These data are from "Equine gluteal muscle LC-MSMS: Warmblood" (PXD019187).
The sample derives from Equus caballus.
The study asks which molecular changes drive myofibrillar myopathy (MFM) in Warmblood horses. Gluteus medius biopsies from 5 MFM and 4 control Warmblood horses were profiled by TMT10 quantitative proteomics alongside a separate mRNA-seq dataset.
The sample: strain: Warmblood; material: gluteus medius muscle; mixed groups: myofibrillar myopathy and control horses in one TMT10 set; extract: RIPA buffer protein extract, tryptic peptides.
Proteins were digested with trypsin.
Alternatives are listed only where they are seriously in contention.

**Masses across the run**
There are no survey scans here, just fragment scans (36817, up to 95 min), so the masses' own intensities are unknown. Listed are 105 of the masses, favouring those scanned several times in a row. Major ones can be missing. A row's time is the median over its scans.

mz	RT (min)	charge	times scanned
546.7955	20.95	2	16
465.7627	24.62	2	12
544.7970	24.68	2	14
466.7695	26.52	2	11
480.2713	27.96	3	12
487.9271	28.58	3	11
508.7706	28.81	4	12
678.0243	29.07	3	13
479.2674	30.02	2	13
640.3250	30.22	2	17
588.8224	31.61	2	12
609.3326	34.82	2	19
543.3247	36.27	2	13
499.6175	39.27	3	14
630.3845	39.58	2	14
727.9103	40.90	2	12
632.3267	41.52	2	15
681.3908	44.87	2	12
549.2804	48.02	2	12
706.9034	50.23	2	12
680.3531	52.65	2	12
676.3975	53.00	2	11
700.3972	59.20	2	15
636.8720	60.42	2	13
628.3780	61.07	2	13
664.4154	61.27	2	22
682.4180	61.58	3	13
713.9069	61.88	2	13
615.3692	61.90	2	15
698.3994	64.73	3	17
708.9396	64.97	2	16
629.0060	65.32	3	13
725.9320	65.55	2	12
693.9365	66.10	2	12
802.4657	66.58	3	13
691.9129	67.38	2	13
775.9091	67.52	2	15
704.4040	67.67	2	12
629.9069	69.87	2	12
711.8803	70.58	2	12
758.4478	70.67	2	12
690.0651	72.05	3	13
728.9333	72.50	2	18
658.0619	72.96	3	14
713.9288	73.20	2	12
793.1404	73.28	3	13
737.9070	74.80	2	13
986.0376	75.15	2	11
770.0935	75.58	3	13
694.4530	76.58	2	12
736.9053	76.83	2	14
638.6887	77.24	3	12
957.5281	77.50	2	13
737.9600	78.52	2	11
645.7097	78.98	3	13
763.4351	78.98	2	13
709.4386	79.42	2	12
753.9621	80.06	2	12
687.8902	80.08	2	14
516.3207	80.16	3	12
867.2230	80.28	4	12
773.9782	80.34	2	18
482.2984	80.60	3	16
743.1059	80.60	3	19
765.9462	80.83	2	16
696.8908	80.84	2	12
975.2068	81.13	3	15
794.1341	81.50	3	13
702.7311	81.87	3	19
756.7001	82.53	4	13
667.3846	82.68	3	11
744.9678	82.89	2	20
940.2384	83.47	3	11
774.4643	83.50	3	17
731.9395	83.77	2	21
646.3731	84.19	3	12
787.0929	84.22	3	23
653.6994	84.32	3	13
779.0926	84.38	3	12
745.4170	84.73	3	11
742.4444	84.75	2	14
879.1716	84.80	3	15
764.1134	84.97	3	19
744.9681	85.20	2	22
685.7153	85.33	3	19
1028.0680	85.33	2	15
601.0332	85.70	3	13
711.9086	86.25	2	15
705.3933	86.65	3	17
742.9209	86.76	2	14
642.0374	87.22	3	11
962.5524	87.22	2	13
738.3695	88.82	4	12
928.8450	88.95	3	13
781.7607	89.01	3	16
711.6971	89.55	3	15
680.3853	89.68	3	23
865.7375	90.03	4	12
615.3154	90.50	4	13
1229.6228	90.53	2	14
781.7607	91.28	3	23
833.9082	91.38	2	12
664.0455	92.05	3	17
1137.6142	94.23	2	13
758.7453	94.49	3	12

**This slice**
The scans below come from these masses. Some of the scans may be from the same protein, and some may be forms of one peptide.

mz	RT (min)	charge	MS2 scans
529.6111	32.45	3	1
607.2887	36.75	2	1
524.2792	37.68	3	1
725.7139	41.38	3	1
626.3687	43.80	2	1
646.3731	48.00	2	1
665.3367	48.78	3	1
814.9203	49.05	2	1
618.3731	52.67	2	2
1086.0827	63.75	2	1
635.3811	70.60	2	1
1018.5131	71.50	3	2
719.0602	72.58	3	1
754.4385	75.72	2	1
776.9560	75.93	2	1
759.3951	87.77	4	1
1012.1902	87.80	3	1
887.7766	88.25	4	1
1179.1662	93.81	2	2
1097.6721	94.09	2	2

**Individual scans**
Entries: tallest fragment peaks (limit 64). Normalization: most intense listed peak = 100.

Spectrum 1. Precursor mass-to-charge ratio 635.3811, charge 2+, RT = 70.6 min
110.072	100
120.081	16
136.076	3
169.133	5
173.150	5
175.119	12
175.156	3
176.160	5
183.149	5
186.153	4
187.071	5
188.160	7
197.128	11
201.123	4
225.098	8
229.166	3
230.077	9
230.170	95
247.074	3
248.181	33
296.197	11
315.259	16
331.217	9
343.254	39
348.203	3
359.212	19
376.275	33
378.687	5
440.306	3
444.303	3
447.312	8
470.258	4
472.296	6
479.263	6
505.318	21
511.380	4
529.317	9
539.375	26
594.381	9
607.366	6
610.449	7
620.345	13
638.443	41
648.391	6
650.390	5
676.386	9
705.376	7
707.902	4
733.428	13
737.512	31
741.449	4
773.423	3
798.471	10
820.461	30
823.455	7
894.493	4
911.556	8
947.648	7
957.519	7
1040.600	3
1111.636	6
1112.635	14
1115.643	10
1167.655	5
Potential peptides:
* (+229.16)-ELGFFAK(+229.16), 0.99
Protein: isocitrate dehydrogenase (NADP(+)) (IDH1, A0A9L0TM63)
Interpreted peaks: 376.275 [y1 +K(+229.16)], 447.312 [y2 +A], 594.381 [y3 +F], 741.449 [y4 +F], 798.471 [y5 +G], 911.556 [y6 +L], 359.212 [b1 +(+229.16)-E], 472.296 [b2 +L], 529.317 [b3 +G], 676.386 [b4 +F], 823.455 [b5 +F], 894.493 [b6 +A], 331.217 [a1], 444.303 [a2], 648.391 [a4], 120.081 [immonium F], 230.170 [cleaved tag]
Further peaks fit a co-eluting peptide: (+229.16)-LPVVVPLHSLDEK(+229.16) [z=3] - 440.306 [b2], 505.318 [y2], 539.375 [b3], 620.345 [y3], 638.443 [b4], 733.428 [y4], 737.512 [b5], 820.461 [y5], 947.648 [b7], 957.519 [y6], 1167.655 [y8]

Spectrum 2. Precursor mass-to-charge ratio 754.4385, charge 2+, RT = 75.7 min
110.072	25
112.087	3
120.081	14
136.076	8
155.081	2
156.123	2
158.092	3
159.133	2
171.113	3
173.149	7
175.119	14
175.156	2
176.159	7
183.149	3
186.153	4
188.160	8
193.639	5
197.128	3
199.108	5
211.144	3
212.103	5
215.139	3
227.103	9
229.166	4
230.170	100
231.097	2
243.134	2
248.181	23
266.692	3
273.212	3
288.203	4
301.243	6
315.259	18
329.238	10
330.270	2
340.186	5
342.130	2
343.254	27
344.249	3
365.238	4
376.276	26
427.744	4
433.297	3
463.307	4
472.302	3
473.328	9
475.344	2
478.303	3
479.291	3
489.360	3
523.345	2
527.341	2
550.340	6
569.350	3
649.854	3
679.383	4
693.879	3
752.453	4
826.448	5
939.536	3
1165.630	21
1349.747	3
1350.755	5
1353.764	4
Potential peptides:
* (+229.16)-LPELFESSK(+229.16), 0.99
Protein: Immunoglobulin binding protein 1 (IGBP1, A0A3Q2H9H1)
Interpreted peaks: 376.276 [y1 +K(+229.16)], 463.307 [y2 +S], 550.340 [y3 +S], 679.383 [y4 +E], 826.448 [y5 +F], 939.536 [y6 +L], 1165.630 [y8 +PE], 343.254 [b1 +(+229.16)-L], 569.350 [b3 +PE], 315.259 [a1], 340.186 [int. PEL], 120.081 [immonium F], 230.170 [cleaved tag]

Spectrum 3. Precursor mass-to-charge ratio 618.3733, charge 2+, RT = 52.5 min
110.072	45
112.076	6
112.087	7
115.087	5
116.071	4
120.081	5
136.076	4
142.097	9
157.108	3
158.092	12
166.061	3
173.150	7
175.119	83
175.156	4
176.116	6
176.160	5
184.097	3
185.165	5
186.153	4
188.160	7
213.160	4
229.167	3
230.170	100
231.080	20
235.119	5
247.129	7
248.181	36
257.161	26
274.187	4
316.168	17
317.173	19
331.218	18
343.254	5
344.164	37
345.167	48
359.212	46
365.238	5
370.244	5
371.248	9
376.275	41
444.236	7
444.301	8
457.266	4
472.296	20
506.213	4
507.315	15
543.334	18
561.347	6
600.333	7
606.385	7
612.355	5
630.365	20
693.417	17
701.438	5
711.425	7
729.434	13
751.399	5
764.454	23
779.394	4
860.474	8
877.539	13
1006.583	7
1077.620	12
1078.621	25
Potential peptides:
* (+229.16)-EIASVMK(+229.16), 0.99
Protein: Aspartate aminotransferase, cytoplasmic (GOT1, P08906) (or a close relative)
Interpreted peaks: 376.275 [y1 +K(+229.16)], 507.315 [y2 +M], 606.385 [y3 +V], 693.417 [y4 +S], 764.454 [y5 +A], 877.539 [y6 +I], 359.212 [b1 +(+229.16)-E], 472.296 [b2 +I], 543.334 [b3 +A], 630.365 [b4 +S], 729.434 [b5 +V], 860.474 [b6 +M], 612.355 [b4-H2O], 711.425 [b5-H2O], 331.218 [a1], 444.301 [a2], 701.438 [a5], 230.170 [cleaved tag]

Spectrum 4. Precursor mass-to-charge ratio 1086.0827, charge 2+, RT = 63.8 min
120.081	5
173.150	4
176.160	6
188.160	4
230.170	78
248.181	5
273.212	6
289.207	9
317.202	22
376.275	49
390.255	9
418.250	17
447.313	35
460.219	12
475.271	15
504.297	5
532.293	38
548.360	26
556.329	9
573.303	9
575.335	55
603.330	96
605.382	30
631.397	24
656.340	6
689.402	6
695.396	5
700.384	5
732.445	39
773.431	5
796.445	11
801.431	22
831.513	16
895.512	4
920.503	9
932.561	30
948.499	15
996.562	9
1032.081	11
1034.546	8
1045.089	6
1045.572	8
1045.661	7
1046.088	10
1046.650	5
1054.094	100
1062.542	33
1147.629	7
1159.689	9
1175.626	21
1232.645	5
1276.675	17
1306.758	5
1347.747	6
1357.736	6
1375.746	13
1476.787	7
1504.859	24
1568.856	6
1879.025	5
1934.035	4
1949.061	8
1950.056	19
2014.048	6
Potential peptides:
* (+229.16)-STGGAPTFNITVTM(+15.99)TAK(+229.16), 0.99
Protein: Profilin (PFN1, F6UJ33)
Interpreted peaks: 376.275 [y1 +K(+229.16)], 447.313 [y2 +A], 548.360 [y3 +T], 695.396 [y4 +M(+15.99)], 796.445 [y5 +T], 895.512 [y6 +V], 996.562 [y7 +T], 1568.856 [y12], 317.202 [b1 +(+229.16)-S], 418.250 [b2 +T], 475.271 [b3 +G], 532.293 [b4 +G], 603.330 [b5 +A], 700.384 [b6 +P], 801.431 [b7 +T], 948.499 [b8 +F], 1062.542 [b9 +N], 1175.626 [b10 +I], 1276.675 [b11 +T], 1375.746 [b12 +V], 1476.787 [b13 +T], 631.397 [y4-CH4SO], 732.445 [y5-CH4SO], 831.513 [y6-CH4SO], 932.561 [y7-CH4SO], 1159.689 [y9-CH4SO], 1306.758 [y10-CH4SO], 1504.859 [y12-CH4SO], 1357.736 [b12-H2O], 289.207 [a1], 390.255 [a2], 504.297 [a4], 575.335 [a5], 773.431 [a7], 920.503 [a8], 1034.546 [a9], 1147.629 [a10], 1347.747 [a12], 1054.094 [prec-CH4SO²⁺], 460.219 [int. PTFN], 573.303 [int. PTFNI], 120.081 [immonium F], 230.170 [cleaved tag]

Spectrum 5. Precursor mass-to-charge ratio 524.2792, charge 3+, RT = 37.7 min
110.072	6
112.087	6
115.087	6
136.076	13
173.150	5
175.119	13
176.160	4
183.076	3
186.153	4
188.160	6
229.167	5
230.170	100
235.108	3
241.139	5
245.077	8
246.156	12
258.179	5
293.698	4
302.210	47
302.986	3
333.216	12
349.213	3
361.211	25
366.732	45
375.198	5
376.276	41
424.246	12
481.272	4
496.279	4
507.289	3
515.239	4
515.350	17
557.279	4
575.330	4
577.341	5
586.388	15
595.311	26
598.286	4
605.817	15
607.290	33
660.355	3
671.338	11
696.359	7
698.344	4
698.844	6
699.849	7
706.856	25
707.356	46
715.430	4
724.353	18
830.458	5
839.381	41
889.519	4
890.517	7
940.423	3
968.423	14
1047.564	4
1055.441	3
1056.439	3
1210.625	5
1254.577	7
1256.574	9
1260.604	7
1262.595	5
Potential peptides:
* (+229.16)-MYAEDEARK(+229.16), 0.99
Protein: Acylphosphatase-2 (ACYP2, P00818)
Interpreted peaks: 376.276 [y1 +K(+229.16)], 302.210 [y3²⁺ +AR], 366.732 [y4²⁺ +E], 424.246 [y5²⁺ +D], 1047.564 [y7 +AE], 1210.625 [y8 +Y], 605.817 [y8²⁺], 361.211 [b1 +(+229.16)-M], 595.311 [b3 +YA], 724.353 [b4 +E], 839.381 [b5 +D], 968.423 [b6 +E], 598.286 [b8²⁺ +AR], 515.350 [y2-NH3], 258.179 [y2-NH3²⁺], 586.388 [y3-NH3], 293.698 [y3-NH3²⁺], 715.430 [y4-NH3], 830.458 [y5-NH3], 333.216 [a1], 496.279 [a2], 696.359 [a4], 940.423 [a6], 235.108 [int. YA], 245.077 [int. ED], 112.087 [immonium R-NH3], 136.076 [immonium Y], 230.170 [cleaved tag]

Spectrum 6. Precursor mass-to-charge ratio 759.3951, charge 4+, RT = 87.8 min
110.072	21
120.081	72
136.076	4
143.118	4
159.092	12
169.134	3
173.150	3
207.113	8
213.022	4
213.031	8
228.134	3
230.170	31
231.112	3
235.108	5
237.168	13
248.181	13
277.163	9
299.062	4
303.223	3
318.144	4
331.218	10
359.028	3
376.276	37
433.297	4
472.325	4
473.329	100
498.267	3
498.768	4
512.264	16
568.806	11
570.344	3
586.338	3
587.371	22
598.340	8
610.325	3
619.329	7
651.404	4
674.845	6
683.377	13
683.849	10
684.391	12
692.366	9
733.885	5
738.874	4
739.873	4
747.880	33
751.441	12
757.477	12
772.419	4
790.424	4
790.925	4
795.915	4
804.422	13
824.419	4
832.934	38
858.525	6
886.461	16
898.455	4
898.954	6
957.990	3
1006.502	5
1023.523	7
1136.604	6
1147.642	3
Potential peptides:
* (+229.16)-TPGTWNHITEQIGMFSFTGLNPK(+229.16), 0.99
Protein: Aspartate aminotransferase, cytoplasmic (GOT1, P08906)
Interpreted peaks: 376.276 [y1 +K(+229.16)], 473.329 [y2 +P], 237.168 [y2²⁺], 587.371 [y3 +N], 757.477 [y5 +GL], 858.525 [y6 +T], 331.218 [b1 +(+229.16)-T], 586.338 [b4 +PGT], 772.419 [b5 +W], 886.461 [b6 +N], 1023.523 [b7 +H], 512.264 [b7²⁺], 1136.604 [b8 +I], 568.806 [b8²⁺], 619.329 [b9²⁺ +T], 683.849 [b10²⁺ +E], 747.880 [b11²⁺ +Q], 804.422 [b12²⁺ +I], 832.934 [b13²⁺ +G], 898.455 [b14²⁺ +M], 570.344 [y3-NH3], 610.325 [b9-H2O²⁺], 674.845 [b10-H2O²⁺], 738.874 [b11-H2O²⁺], 795.915 [b12-NH3²⁺], 824.419 [b13-NH3²⁺], 303.223 [a1], 207.113 [int. FS-CO], 228.134 [int. LN], 235.108 [int. FS], 110.072 [immonium H], 120.081 [immonium F], 159.092 [immonium W], 230.170 [cleaved tag], 898.954 [b14²⁺ 13C]

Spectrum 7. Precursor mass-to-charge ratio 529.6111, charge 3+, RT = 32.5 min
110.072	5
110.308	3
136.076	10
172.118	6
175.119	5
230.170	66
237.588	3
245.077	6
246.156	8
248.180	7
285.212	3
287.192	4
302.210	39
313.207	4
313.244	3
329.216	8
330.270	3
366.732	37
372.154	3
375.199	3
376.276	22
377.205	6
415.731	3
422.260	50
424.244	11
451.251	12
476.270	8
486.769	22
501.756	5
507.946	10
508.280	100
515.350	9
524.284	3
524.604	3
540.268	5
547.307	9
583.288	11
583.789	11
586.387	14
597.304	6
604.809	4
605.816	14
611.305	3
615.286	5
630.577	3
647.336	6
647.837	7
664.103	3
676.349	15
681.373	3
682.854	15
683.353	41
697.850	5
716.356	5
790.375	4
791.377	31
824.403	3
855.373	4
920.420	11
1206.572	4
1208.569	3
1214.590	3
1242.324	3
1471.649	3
Against scan 5, the neutral mass is about 16.00 Da heavier. The peaks in common include scan 5's y1, y3²⁺, y4²⁺, y5²⁺ and y8²⁺. Shifted by that mass: scan 5's b1 to 377.205, b3 to 611.305, b5 to 855.373.
Potential peptides:
* (+229.16)-M(+15.99)YAEDEARK(+229.16), 0.99
Protein: Acylphosphatase-2 (ACYP2, P00818)
Interpreted peaks: 376.276 [y1 +K(+229.16)], 302.210 [y3²⁺ +AR], 366.732 [y4²⁺ +E], 424.244 [y5²⁺ +D], 524.284 [y7²⁺ +AE], 605.816 [y8²⁺ +Y], 377.205 [b1 +(+229.16)-M(+15.99)], 540.268 [b2 +Y], 611.305 [b3 +A], 855.373 [b5 +ED], 515.350 [y2-NH3], 586.387 [y3-NH3], 415.731 [y5-NH3²⁺], 597.304 [y8-NH3²⁺], 476.270 [b2-CH4SO], 547.307 [b3-CH4SO], 676.349 [b4-CH4SO], 791.377 [b5-CH4SO], 920.420 [b6-CH4SO], 508.280 [prec-CH4SO³⁺], 136.076 [immonium Y], 230.170 [cleaved tag]

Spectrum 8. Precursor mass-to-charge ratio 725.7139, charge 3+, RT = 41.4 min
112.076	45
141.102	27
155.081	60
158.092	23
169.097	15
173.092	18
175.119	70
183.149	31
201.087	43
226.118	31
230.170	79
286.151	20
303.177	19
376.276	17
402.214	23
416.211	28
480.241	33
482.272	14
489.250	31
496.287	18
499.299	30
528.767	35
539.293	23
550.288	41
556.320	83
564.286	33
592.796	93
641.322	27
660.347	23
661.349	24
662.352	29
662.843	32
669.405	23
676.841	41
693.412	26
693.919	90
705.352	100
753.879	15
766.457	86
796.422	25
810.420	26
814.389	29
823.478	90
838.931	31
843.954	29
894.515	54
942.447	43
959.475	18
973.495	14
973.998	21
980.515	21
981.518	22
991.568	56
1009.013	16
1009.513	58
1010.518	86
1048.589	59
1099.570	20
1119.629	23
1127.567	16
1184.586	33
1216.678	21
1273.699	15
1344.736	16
Potential peptides:
* (+229.16)-SGDRGEAGPAGPAGPIGPVGAR, 0.99
Protein: Collagen type I alpha 1 chain (COL1A1, A0A9L0RB71)
Interpreted peaks: 175.119 [y1 +R], 303.177 [y3 +GA], 499.299 [y5 +PV], 556.320 [y6 +G], 669.405 [y7 +I], 766.457 [y8 +P], 823.478 [y9 +G], 894.515 [y10 +A], 991.568 [y11 +P], 496.287 [y11²⁺], 1048.589 [y12 +G], 1119.629 [y13 +A], 1216.678 [y14 +P], 1273.699 [y15 +G], 1344.736 [y16 +A], 843.954 [y19²⁺ +RGE], 489.250 [b3 +(+229.16)-SGD], 416.211 [b6²⁺ +RGE], 959.475 [b8 +AG], 480.241 [b8²⁺], 528.767 [b9²⁺ +P], 1127.567 [b10 +A], 564.286 [b10²⁺], 1184.586 [b11 +G], 592.796 [b11²⁺], 641.322 [b12²⁺ +P], 676.841 [b13²⁺ +A], 705.352 [b14²⁺ +G], 753.879 [b15²⁺ +P], 810.420 [b16²⁺ +I], 838.931 [b17²⁺ +G], 158.092 [y1-NH3], 286.151 [y3-NH3], 482.272 [y5-NH3], 539.293 [y6-NH3], 814.389 [b6-NH3], 942.447 [b8-NH3], 1099.570 [a10], 141.102 [int. PA-CO], 155.081 [int. GP], 169.097 [int. PA], 173.092 [int. EA-CO], 201.087 [int. EA], 226.118 [int. AGP], 230.170 [cleaved tag]

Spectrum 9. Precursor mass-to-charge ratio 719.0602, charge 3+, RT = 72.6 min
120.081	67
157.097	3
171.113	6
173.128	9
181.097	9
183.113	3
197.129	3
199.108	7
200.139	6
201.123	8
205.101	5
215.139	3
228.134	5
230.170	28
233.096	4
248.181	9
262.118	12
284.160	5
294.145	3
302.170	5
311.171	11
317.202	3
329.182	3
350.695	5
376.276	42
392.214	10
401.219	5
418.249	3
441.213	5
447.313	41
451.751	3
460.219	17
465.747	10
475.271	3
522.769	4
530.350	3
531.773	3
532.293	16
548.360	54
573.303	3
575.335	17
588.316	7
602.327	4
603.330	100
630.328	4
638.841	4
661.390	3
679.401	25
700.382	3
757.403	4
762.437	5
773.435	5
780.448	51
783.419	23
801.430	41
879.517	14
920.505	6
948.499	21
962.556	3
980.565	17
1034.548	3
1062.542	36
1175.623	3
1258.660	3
Against scan 4, the neutral mass is about 15.99 Da lighter. The peaks in common include that scan's b6, b7, b8, b9, b10, y1, y2 and y3. Shifted by that mass: scan 4's y4 to 679.401, y5 to 780.448, y6 to 879.517, y7 to 980.565.
Potential peptides:
* (+229.16)-STGGAPTFNITVTMTAK(+229.16), 0.99
Protein: Profilin (PFN1, F6UJ33)
Interpreted peaks: 376.276 [y1 +K(+229.16)], 447.313 [y2 +A], 548.360 [y3 +T], 679.401 [y4 +M], 780.448 [y5 +T], 879.517 [y6 +V], 980.565 [y7 +T], 317.202 [b1 +(+229.16)-S], 418.249 [b2 +T], 475.271 [b3 +G], 532.293 [b4 +G], 603.330 [b5 +A], 700.382 [b6 +P], 801.430 [b7 +T], 948.499 [b8 +F], 1062.542 [b9 +N], 1175.623 [b10 +I], 530.350 [y3-H2O], 661.390 [y4-H2O], 762.437 [y5-H2O], 962.556 [y7-H2O], 783.419 [b7-H2O], 1258.660 [b11-H2O], 575.335 [a5], 773.435 [a7], 920.505 [a8], 1034.548 [a9], 171.113 [int. PT-CO], 173.128 [int. TV-CO], 181.097 [int. PT-H2O], 183.113 [int. TV-H2O], 197.129 [int. IT-H2O], 199.108 [int. PT], 200.139 [int. NI-CO], 201.123 [int. TV], 205.101 [int. TM-CO], 215.139 [int. IT], 228.134 [int. NI], 233.096 [int. TM], 262.118 [int. FN], 284.160 [int. TVT-H2O], 302.170 [int. TVT], 311.171 [int. NIT-H2O], 329.182 [int. NIT], 460.219 [int. PTFN], 573.303 [int. PTFNI], 120.081 [immonium F], 230.170 [cleaved tag]

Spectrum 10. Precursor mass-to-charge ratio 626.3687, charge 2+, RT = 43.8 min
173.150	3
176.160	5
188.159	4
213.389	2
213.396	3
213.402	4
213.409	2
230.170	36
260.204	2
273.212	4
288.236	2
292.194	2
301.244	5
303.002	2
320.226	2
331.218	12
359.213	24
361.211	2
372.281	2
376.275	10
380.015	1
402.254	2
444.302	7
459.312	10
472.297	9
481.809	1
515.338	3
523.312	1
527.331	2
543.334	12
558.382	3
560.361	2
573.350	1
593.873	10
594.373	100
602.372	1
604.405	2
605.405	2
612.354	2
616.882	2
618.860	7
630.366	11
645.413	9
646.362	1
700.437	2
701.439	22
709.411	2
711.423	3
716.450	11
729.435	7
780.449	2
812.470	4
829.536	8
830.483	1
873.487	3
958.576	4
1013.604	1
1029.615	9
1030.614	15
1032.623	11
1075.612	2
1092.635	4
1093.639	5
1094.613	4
Against scan 3, the neutral mass is about 15.99 Da heavier. Shared peaks include that scan's b1, b2, b3, b4, b5 and y1. Moved by the same mass: that scan's y2 to 523.312, y4 to 709.411, y5 to 780.449.
Potential peptides:
* (+229.16)-EIASVM(+15.99)K(+229.16), 0.99
Protein: Aspartate aminotransferase, cytoplasmic (GOT1, P08906) (or a close relative)
Interpreted peaks: 376.275 [y1 +K(+229.16)], 523.312 [y2 +M(+15.99)], 709.411 [y4 +SV], 780.449 [y5 +A], 359.213 [b1 +(+229.16)-E], 472.297 [b2 +I], 543.334 [b3 +A], 630.366 [b4 +S], 729.435 [b5 +V], 459.312 [y2-CH4SO], 558.382 [y3-CH4SO], 645.413 [y4-CH4SO], 716.450 [y5-CH4SO], 829.536 [y6-CH4SO], 612.354 [b4-H2O], 711.423 [b5-H2O], 812.470 [b6-CH4SO], 331.218 [a1], 444.302 [a2], 515.338 [a3], 602.372 [a4], 701.439 [a5], 594.373 [prec-CH4SO²⁺], 230.170 [cleaved tag]

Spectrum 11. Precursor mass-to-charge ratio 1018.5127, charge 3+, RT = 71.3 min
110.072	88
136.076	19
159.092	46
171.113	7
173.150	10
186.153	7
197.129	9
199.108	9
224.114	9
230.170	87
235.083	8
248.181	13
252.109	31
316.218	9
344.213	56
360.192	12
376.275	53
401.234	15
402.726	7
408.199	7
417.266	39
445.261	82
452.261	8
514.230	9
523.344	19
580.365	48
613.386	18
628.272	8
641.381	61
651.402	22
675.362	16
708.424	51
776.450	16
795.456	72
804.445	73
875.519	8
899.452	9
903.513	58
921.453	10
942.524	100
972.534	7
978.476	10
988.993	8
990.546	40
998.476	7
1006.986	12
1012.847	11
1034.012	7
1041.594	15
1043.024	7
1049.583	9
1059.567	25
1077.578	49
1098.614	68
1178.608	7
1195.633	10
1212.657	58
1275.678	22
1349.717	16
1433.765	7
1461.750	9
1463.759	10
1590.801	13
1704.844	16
Potential peptides:
* (+229.16)-NTPVYVSSPTWENHNGVFSGAGFK(+229.16), 0.99
Protein: Aspartate aminotransferase, cytoplasmic (GOT1, P08906)
Interpreted peaks: 376.275 [y1 +K(+229.16)], 523.344 [y2 +F], 580.365 [y3 +G], 651.402 [y4 +A], 708.424 [y5 +G], 795.456 [y6 +S], 942.524 [y7 +F], 1041.594 [y8 +V], 1098.614 [y9 +G], 1212.657 [y10 +N], 1349.717 [y11 +H], 675.362 [y11²⁺], 1463.759 [y12 +N], 988.993 [y16²⁺], 344.213 [b1 +(+229.16)-N], 445.261 [b2 +T], 641.381 [b4 +PV], 804.445 [b5 +Y], 903.513 [b6 +V], 990.546 [b7 +S], 1077.578 [b8 +S], 1275.678 [b10 +PT], 1461.750 [b11 +W], 1590.801 [b12 +E], 1704.844 [b13 +N], 921.453 [b14²⁺ +H], 978.476 [b15²⁺ +N], 1006.986 [b16²⁺ +G], 1195.633 [y10-NH3], 972.534 [b7-H2O], 1059.567 [b8-H2O], 998.476 [b16-NH3²⁺], 316.218 [a1], 417.266 [a2], 613.386 [a4], 776.450 [a5], 875.519 [a6], 1049.583 [a8], 1433.765 [a11], 1012.847 [prec-NH3³⁺], 171.113 [int. TP-CO], 197.129 [int. PV], 199.108 [int. TP], 224.114 [int. NH-CO], 252.109 [int. NH], 360.192 [int. PVY], 408.199 [int. HNGV], 514.230 [int. PTWE], 628.272 [int. PTWEN], 110.072 [immonium H], 136.076 [immonium Y], 159.092 [immonium W], 230.170 [cleaved tag]

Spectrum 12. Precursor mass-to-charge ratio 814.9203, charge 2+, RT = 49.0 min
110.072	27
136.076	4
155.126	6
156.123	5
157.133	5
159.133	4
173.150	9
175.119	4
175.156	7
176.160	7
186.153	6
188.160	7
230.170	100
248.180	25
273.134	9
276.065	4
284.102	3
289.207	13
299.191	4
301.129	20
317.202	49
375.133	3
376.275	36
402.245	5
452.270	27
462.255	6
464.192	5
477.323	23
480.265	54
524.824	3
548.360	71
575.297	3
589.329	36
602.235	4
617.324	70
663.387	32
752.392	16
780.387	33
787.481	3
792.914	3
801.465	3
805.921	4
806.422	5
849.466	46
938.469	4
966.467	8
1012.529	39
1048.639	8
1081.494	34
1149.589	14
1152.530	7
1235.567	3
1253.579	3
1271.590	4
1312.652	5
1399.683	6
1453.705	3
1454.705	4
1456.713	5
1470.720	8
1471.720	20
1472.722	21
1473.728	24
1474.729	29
Potential peptides:
* (+229.16)-SYHYWDATK(+229.16), 0.99
Protein: Aspartate aminotransferase, cytoplasmic (GOT1, P08906)
Interpreted peaks: 376.275 [y1 +K(+229.16)], 477.323 [y2 +T], 548.360 [y3 +A], 663.387 [y4 +D], 849.466 [y5 +W], 1012.529 [y6 +Y], 1149.589 [y7 +H], 575.297 [y7²⁺], 1312.652 [y8 +Y], 317.202 [b1 +(+229.16)-S], 480.265 [b2 +Y], 617.324 [b3 +H], 780.387 [b4 +Y], 966.467 [b5 +W], 1081.494 [b6 +D], 1152.530 [b7 +A], 1253.579 [b8 +T], 462.255 [b2-H2O], 1235.567 [b8-H2O], 289.207 [a1], 452.270 [a2], 589.329 [a3], 752.392 [a4], 938.469 [a5], 805.921 [prec-H2O²⁺], 273.134 [int. YH-CO], 301.129 [int. YH], 464.192 [int. YHY], 602.235 [int. HYWD], 110.072 [immonium H], 136.076 [immonium Y], 230.170 [cleaved tag], 806.422 [prec-H2O²⁺ 13C]

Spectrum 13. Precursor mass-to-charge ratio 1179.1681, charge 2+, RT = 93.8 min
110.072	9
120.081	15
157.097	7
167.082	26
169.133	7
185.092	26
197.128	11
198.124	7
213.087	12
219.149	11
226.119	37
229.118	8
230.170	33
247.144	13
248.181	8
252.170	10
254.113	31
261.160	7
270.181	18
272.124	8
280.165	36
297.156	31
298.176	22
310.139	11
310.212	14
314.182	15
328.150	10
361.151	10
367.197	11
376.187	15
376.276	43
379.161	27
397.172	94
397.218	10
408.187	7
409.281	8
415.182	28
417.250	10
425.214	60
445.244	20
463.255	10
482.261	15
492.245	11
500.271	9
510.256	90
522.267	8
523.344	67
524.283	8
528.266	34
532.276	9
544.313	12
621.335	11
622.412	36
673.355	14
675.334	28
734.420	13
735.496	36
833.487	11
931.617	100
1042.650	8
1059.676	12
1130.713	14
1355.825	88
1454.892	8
Potential peptides:
* (+42.01)-TSPSIFVEVPQAQPVLVFK(+229.16), 0.99
Protein: Aspartate aminotransferase, cytoplasmic (GOT1, P08906)
Interpreted peaks: 376.276 [y1 +K(+229.16)], 523.344 [y2 +F], 622.412 [y3 +V], 735.496 [y4 +L], 931.617 [y6 +PV], 1059.676 [y7 +Q], 1130.713 [y8 +A], 1355.825 [y10 +PQ], 1454.892 [y11 +V], 328.150 [b3 +(+42.01)-TSP], 415.182 [b4 +S], 528.266 [b5 +I], 675.334 [b6 +F], 1042.650 [y7-NH3], 833.487 [y13-NH3²⁺], 213.087 [b2-H2O], 310.139 [b3-H2O], 397.172 [b4-H2O], 510.256 [b5-H2O], 500.271 [a5], 157.097 [int. SP-CO], 167.082 [int. SP-H2O], 169.133 [int. VP-CO], 185.092 [int. SP], 197.128 [int. VP], 198.124 [int. PQ-CO], 219.149 [int. FV-CO], 226.119 [int. PQ], 229.118 [int. VE], 247.144 [int. FV], 254.113 [int. SPS-H2O], 261.160 [int. IF], 272.124 [int. SPS], 280.165 [int. PSI-H2O], 297.156 [int. PQA], 298.176 [int. PSI], 310.212 [int. PVL], 376.187 [int. FVE], 409.281 [int. PVLV], 425.214 [int. PQAQ], 445.244 [int. PSIF], 522.267 [int. PQAQP], 544.313 [int. PSIFV], 621.335 [int. PQAQPV], 673.355 [int. PSIFVE], 120.081 [immonium F], 230.170 [cleaved tag]

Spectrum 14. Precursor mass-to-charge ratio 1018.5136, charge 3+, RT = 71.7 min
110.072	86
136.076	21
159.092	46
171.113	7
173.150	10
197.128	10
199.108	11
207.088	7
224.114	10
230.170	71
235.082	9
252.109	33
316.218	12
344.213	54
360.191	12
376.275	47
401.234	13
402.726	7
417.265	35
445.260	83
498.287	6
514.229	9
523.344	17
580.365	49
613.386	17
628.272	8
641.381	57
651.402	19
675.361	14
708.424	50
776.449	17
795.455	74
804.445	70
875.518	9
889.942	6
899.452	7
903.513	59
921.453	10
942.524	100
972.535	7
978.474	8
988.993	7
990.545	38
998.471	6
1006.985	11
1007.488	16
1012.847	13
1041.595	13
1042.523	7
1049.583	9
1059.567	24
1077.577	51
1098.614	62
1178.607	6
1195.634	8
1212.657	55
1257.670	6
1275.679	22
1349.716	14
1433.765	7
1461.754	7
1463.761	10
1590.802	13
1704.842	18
The same precursor as scan 11 and at about the same time. Shared peaks include scan 11's y7, y8, y9, y10, y11, y11²⁺, y12 and y16²⁺.
Potential peptides:
* (+229.16)-NTPVYVSSPTWENHNGVFSGAGFK(+229.16), 0.99
Protein: Aspartate aminotransferase, cytoplasmic (GOT1, P08906)
Interpreted peaks: 376.275 [y1 +K(+229.16)], 523.344 [y2 +F], 580.365 [y3 +G], 651.402 [y4 +A], 708.424 [y5 +G], 795.455 [y6 +S], 942.524 [y7 +F], 1041.595 [y8 +V], 1098.614 [y9 +G], 1212.657 [y10 +N], 1349.716 [y11 +H], 675.361 [y11²⁺], 1463.761 [y12 +N], 889.942 [y14²⁺ +WE], 988.993 [y16²⁺ +PT], 344.213 [b1 +(+229.16)-N], 445.260 [b2 +T], 641.381 [b4 +PV], 804.445 [b5 +Y], 903.513 [b6 +V], 990.545 [b7 +S], 1077.577 [b8 +S], 1275.679 [b10 +PT], 1461.754 [b11 +W], 1590.802 [b12 +E], 1704.842 [b13 +N], 921.453 [b14²⁺ +H], 978.474 [b15²⁺ +N], 1006.985 [b16²⁺ +G], 1195.634 [y10-NH3], 972.535 [b7-H2O], 1059.567 [b8-H2O], 1257.670 [b10-H2O], 998.471 [b16-NH3²⁺], 316.218 [a1], 417.265 [a2], 613.386 [a4], 776.449 [a5], 875.518 [a6], 1049.583 [a8], 1433.765 [a11], 1012.847 [prec-NH3³⁺], 171.113 [int. TP-CO], 197.128 [int. PV], 199.108 [int. TP], 224.114 [int. NH-CO], 252.109 [int. NH], 360.191 [int. PVY], 514.229 [int. PTWE], 628.272 [int. PTWEN], 110.072 [immonium H], 136.076 [immonium Y], 159.092 [immonium W], 230.170 [cleaved tag], 1007.488 [b16²⁺ 13C]

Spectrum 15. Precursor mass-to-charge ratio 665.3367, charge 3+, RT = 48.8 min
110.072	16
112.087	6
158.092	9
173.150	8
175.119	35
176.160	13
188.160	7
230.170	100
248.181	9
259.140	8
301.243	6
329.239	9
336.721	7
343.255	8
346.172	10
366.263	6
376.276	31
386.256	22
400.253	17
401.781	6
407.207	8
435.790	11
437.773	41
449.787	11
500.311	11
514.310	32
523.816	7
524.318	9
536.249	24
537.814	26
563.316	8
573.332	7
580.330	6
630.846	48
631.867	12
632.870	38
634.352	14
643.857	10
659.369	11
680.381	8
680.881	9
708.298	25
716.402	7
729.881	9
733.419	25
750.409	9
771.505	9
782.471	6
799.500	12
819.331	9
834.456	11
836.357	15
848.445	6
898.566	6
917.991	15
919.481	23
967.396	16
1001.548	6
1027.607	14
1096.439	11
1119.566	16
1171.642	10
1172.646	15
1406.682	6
Potential peptides:
* (+229.16)-IRGGSVVEMQGDEMTR, 0.99
Protein: isocitrate dehydrogenase (NADP(+)) (IDH1, A0A9L0TM63)
Interpreted peaks: 175.119 [y1 +R], 407.207 [y3 +MT], 536.249 [y4 +E], 708.298 [y6 +GD], 836.357 [y7 +Q], 967.396 [y8 +M], 1096.439 [y9 +E], 343.255 [b1 +(+229.16)-I], 799.500 [b6], 400.253 [b6²⁺], 898.566 [b7 +V], 449.787 [b7²⁺], 1027.607 [b8 +E], 514.310 [b8²⁺], 643.857 [b10²⁺ +MQ], 729.881 [b12²⁺ +GD], 158.092 [y1-NH3], 259.140 [y2-NH3], 819.331 [y7-NH3], 782.471 [b6-NH3], 771.505 [a6], 112.087 [immonium R-NH3], 230.170 [cleaved tag]

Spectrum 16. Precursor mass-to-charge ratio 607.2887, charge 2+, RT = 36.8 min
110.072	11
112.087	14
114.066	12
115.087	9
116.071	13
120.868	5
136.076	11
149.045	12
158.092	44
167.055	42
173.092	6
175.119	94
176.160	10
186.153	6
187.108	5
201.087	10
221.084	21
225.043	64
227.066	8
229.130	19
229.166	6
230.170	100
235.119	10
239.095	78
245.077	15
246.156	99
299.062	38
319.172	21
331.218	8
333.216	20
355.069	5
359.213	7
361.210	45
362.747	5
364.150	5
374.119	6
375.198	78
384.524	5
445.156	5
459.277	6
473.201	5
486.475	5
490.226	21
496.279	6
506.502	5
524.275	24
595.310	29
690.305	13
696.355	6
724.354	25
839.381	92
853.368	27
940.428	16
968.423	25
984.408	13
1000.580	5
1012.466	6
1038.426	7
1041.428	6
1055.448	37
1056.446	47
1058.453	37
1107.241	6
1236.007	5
Relative to scan 5, this peptide measures about 357.25 Da lighter. Recurring here: scan 5's b1, b3, b4, b5 and b6. Moved by the same mass: scan 5's y7 to 690.305 (y6 here), y8 to 853.368 (y7 here).
Potential peptides:
* (+229.16)-MYAEDEAR, 0.99
Protein: Acylphosphatase-2 (ACYP2, P00818)
Interpreted peaks: 175.119 [y1 +R], 246.156 [y2 +A], 375.198 [y3 +E], 490.226 [y4 +D], 690.305 [y6 +AE], 853.368 [y7 +Y], 361.210 [b1 +(+229.16)-M], 524.275 [b2 +Y], 595.310 [b3 +A], 724.354 [b4 +E], 839.381 [b5 +D], 968.423 [b6 +E], 158.092 [y1-NH3], 229.130 [y2-NH3], 473.201 [y4-NH3], 333.216 [a1], 496.279 [a2], 696.355 [a4], 940.428 [a6], 173.092 [int. AE-CO], 201.087 [int. AE], 227.066 [int. ED-H2O], 245.077 [int. ED], 364.150 [int. YAE], 374.119 [int. EDE], 445.156 [int. AEDE], 112.087 [immonium R-NH3], 136.076 [immonium Y], 230.170 [cleaved tag]

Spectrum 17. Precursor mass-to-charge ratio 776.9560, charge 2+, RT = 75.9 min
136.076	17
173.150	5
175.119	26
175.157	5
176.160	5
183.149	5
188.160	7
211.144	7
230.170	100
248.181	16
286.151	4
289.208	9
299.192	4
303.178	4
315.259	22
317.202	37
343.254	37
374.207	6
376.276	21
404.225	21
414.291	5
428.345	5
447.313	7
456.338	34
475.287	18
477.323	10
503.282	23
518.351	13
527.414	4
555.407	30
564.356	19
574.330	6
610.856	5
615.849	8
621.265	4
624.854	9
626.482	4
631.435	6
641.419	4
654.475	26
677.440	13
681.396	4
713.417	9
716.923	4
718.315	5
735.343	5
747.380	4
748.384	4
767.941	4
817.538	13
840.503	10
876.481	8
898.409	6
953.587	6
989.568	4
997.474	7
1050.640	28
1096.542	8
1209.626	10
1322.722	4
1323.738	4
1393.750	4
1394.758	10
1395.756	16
Potential peptides:
* (+229.16)-SWPLYLSTK(+229.16), 0.99
Protein: isocitrate dehydrogenase (NADP(+)) (IDH1, A0A9L0TM63)
Interpreted peaks: 376.276 [y1 +K(+229.16)], 477.323 [y2 +T], 564.356 [y3 +S], 677.440 [y4 +L], 840.503 [y5 +Y], 953.587 [y6 +L], 1050.640 [y7 +P], 317.202 [b1 +(+229.16)-S], 503.282 [b2 +W], 713.417 [b4 +PL], 876.481 [b5 +Y], 989.568 [b6 +L], 289.208 [a1], 475.287 [a2], 374.207 [int. PLY], 574.330 [int. PLYLS], 136.076 [immonium Y], 230.170 [cleaved tag]

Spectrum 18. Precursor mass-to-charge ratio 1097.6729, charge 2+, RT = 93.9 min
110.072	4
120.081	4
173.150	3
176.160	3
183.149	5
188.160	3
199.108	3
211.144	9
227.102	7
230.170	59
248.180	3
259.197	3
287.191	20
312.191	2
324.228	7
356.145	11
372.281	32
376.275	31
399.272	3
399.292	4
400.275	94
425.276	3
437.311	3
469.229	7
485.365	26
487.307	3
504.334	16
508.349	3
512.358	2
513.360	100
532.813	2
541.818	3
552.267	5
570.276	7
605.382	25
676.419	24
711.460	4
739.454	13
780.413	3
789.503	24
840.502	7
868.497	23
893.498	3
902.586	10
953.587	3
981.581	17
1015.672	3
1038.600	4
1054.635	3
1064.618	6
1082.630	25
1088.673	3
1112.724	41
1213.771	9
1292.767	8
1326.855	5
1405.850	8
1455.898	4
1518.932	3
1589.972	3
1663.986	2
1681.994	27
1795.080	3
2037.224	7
Potential peptides:
* (+229.16)-GLLPEELTPLILATQK(+229.16), 0.99
Protein: Electron transfer flavoprotein subunit alpha (ETFA, A0A5F5PT04)
Interpreted peaks: 376.275 [y1 +K(+229.16)], 504.334 [y2 +Q], 605.382 [y3 +T], 676.419 [y4 +A], 789.503 [y5 +L], 902.586 [y6 +I], 1015.672 [y7 +L], 1112.724 [y8 +P], 1213.771 [y9 +T], 1326.855 [y10 +L], 1455.898 [y11 +E], 1681.994 [y13 +PE], 1795.080 [y14 +L], 287.191 [b1 +(+229.16)-G], 400.275 [b2 +L], 513.360 [b3 +L], 739.454 [b5 +PE], 868.497 [b6 +E], 981.581 [b7 +L], 1082.630 [b8 +T], 1292.767 [b10 +PL], 1405.850 [b11 +I], 1518.932 [b12 +L], 1589.972 [b13 +A], 487.307 [y2-NH3], 1663.986 [y13-H2O], 1064.618 [b8-H2O], 259.197 [a1], 372.281 [a2], 485.365 [a3], 711.460 [a5], 840.502 [a6], 953.587 [a7], 1054.635 [a8], 1088.673 [prec-H2O²⁺], 183.149 [int. LP-CO], 199.108 [int. TP], 211.144 [int. LP], 227.102 [int. PE], 312.191 [int. LTP], 324.228 [int. LLP], 356.145 [int. PEE], 425.276 [int. LTPL], 437.311 [int. PLIL], 469.229 [int. LPEE], 508.349 [int. PLILA], 570.276 [int. PEELT], 230.170 [cleaved tag]

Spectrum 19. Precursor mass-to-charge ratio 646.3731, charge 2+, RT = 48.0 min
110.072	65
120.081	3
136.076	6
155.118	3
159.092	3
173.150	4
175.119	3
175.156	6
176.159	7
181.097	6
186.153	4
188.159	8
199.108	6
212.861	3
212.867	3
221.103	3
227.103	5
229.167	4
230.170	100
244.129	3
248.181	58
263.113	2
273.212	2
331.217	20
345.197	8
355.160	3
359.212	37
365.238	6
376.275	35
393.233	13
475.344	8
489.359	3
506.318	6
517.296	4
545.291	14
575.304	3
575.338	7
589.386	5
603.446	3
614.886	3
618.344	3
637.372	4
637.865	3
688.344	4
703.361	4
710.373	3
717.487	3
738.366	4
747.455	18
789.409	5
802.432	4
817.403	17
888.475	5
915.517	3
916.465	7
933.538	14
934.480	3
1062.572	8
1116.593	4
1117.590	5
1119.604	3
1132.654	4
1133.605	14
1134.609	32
Potential peptides:
* (+229.16)-EWTGNVK(+229.16), 0.99
Protein: Aspartate aminotransferase, cytoplasmic (GOT1, P08906)
Interpreted peaks: 376.275 [y1 +K(+229.16)], 475.344 [y2 +V], 589.386 [y3 +N], 747.455 [y5 +TG], 933.538 [y6 +W], 359.212 [b1 +(+229.16)-E], 545.291 [b2 +W], 703.361 [b4 +TG], 817.403 [b5 +N], 916.465 [b6 +V], 915.517 [y6-H2O], 331.217 [a1], 517.296 [a2], 618.344 [a3], 789.409 [a5], 888.475 [a6], 637.372 [prec-H2O²⁺], 637.865 [prec-NH3²⁺], 159.092 [immonium W], 230.170 [cleaved tag]

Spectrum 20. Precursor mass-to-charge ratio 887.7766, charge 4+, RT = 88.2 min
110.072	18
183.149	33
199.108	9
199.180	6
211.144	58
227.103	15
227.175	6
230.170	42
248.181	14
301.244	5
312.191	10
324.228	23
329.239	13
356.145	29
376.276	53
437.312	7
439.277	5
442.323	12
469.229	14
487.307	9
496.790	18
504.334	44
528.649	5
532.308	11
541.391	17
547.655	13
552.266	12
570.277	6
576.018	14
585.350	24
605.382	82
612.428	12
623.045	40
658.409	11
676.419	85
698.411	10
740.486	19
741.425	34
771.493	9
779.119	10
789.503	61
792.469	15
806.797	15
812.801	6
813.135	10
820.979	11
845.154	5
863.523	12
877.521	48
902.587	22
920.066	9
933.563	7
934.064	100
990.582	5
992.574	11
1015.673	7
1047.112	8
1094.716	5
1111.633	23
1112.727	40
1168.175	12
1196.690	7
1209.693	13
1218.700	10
Relative to scan 18, this peptide measures about 1353.75 Da heavier. The peaks in common include scan 18's y1, y2, y3, y4, y5, y6, y7 and y8.
Potential peptides:
* (+229.16)-VLVAQHDAYK(+229.16)GLLPEELTPLILATQK(+229.16), 0.99
Protein: Electron transfer flavoprotein subunit alpha (ETFA, A0A5F5PT04)
Interpreted peaks: 376.276 [y1 +K(+229.16)], 504.334 [y2 +Q], 605.382 [y3 +T], 676.419 [y4 +A], 789.503 [y5 +L], 902.587 [y6 +I], 1015.673 [y7 +L], 1112.727 [y8 +P], 329.239 [b1 +(+229.16)-V], 442.323 [b2 +L], 541.391 [b3 +V], 612.428 [b4 +A], 740.486 [b5 +Q], 439.277 [b6²⁺ +H], 992.574 [b7 +D], 496.790 [b7²⁺], 532.308 [b8²⁺ +A], 792.469 [b10²⁺ +YK(+229.16)], 528.649 [b10³⁺], 820.979 [b11²⁺ +G], 547.655 [b11³⁺], 585.350 [b12³⁺ +L], 934.064 [b13²⁺ +L], 623.045 [b13³⁺], 1047.112 [b15²⁺ +PE], 698.411 [b15³⁺], 1111.633 [b16²⁺ +E], 741.425 [b16³⁺], 1168.175 [b17²⁺ +L], 779.119 [b17³⁺], 1218.700 [b18²⁺ +T], 812.801 [b18³⁺], 845.154 [b19³⁺ +P], 487.307 [y2-NH3], 658.409 [y4-H2O], 771.493 [y5-H2O], 1094.716 [y8-H2O], 301.244 [a1], 183.149 [int. LP-CO], 199.108 [int. TP], 199.180 [int. LL-CO], 211.144 [int. LP], 227.103 [int. PE], 227.175 [int. LL], 312.191 [int. LTP], 324.228 [int. LLP], 356.145 [int. PEE], 437.312 [int. PLIL], 469.229 [int. LPEE], 570.277 [int. PEELT], 110.072 [immonium H], 230.170 [cleaved tag], 813.135 [b18³⁺ 13C]

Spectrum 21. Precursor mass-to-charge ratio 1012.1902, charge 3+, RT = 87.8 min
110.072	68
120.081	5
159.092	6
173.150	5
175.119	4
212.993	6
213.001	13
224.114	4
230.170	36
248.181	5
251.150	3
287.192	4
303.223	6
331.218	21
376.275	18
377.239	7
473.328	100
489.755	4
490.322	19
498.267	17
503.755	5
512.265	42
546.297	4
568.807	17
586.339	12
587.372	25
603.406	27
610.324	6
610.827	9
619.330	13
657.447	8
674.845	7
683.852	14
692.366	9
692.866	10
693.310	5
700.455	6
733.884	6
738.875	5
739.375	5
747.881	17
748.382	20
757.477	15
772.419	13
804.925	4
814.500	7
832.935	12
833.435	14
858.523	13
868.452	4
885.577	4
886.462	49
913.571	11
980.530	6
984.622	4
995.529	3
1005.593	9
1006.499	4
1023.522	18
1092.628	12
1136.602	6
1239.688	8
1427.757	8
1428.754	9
Same neutral mass as scan 6, in a different charge state and at about the same time. Recurring here: that scan's b10²⁺, b11²⁺, b13²⁺, y1, y2, y3, y5 and y6.
Potential peptides:
* (+229.16)-TPGTWNHITEQIGMFSFTGLNPK(+229.16), 0.99
Protein: Aspartate aminotransferase, cytoplasmic (GOT1, P08906)
Interpreted peaks: 376.275 [y1 +K(+229.16)], 473.328 [y2 +P], 587.372 [y3 +N], 700.455 [y4 +L], 757.477 [y5 +G], 858.523 [y6 +T], 1005.593 [y7 +F], 1092.628 [y8 +S], 1239.688 [y9 +F], 1427.757 [y11 +GM], 331.218 [b1 +(+229.16)-T], 586.339 [b4 +PGT], 772.419 [b5 +W], 886.462 [b6 +N], 1023.522 [b7 +H], 512.265 [b7²⁺], 1136.602 [b8 +I], 568.807 [b8²⁺], 619.330 [b9²⁺ +T], 683.852 [b10²⁺ +E], 747.881 [b11²⁺ +Q], 832.935 [b13²⁺ +IG], 868.452 [b6-H2O], 503.755 [b7-NH3²⁺], 610.324 [b9-H2O²⁺], 674.845 [b10-H2O²⁺], 738.875 [b11-H2O²⁺], 303.223 [a1], 995.529 [a7], 251.150 [int. HI], 693.310 [int. PGTWNH], 110.072 [immonium H], 120.081 [immonium F], 159.092 [immonium W], 230.170 [cleaved tag], 739.375 [b11-H2O²⁺ 13C], 748.382 [b11²⁺ 13C], 833.435 [b13²⁺ 13C], 1428.754 [y11 13C]

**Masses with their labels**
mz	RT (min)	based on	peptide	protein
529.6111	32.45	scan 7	(+229.16)-M(+15.99)YAEDEARK(+229.16)	ACYP2
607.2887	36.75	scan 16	(+229.16)-MYAEDEAR	ACYP2
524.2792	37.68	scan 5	(+229.16)-MYAEDEARK(+229.16)	ACYP2
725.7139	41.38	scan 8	(+229.16)-SGDRGEAGPAGPAGPIGPVGAR	COL1A1
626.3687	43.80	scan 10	(+229.16)-EIASVM(+15.99)K(+229.16)	GOT1 (or a close relative)
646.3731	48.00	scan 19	(+229.16)-EWTGNVK(+229.16)	GOT1
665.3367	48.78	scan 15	(+229.16)-IRGGSVVEMQGDEMTR	IDH1
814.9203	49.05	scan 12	(+229.16)-SYHYWDATK(+229.16)	GOT1
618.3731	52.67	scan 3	(+229.16)-EIASVMK(+229.16)	GOT1 (or a close relative)
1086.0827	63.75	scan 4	(+229.16)-STGGAPTFNITVTM(+15.99)TAK(+229.16)	PFN1
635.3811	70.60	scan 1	(+229.16)-ELGFFAK(+229.16)	IDH1
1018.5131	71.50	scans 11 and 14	(+229.16)-NTPVYVSSPTWENHNGVFSGAGFK(+229.16)	GOT1
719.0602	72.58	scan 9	(+229.16)-STGGAPTFNITVTMTAK(+229.16)	PFN1
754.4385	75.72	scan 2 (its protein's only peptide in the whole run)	(+229.16)-LPELFESSK(+229.16)	IGBP1 (rests on one peptide)
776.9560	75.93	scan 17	(+229.16)-SWPLYLSTK(+229.16)	IDH1
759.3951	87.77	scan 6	(+229.16)-TPGTWNHITEQIGMFSFTGLNPK(+229.16)	GOT1
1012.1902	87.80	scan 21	(+229.16)-TPGTWNHITEQIGMFSFTGLNPK(+229.16)	GOT1
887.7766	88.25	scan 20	(+229.16)-VLVAQHDAYK(+229.16)GLLPEELTPLILATQK(+229.16)	ETFA
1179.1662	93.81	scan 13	(+42.01)-TSPSIFVEVPQAQPVLVFK(+229.16)	GOT1
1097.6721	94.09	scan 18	(+229.16)-GLLPEELTPLILATQK(+229.16)	ETFA

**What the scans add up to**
- Scans 1, 15 and 17: 3 peptides of isocitrate dehydrogenase (NADP(+)) (IDH1, A0A9L0TM63). These scans cover residues 232-247, 431-439 and 578-584 of its 641 residues.
- Scans 3, 6, 10, 11, 12, 13, 14, 19 and 21: 6 peptides of Aspartate aminotransferase, cytoplasmic (GOT1, P08906). These scans cover residues 2-20, 131-154, 158-166, 208-214, 319-325 and 347-369 of its 413 residues. 1 of the peptides could also come from a close relative.
- Scans 5, 7 and 16: 2 peptides of Acylphosphatase-2 (ACYP2, P00818). These scans cover residues 25-33 of its 99 residues.
- Scans 18 and 20: 2 peptides of Electron transfer flavoprotein subunit alpha (ETFA, A0A5F5PT04). These scans cover residues 101-126 of its 358 residues.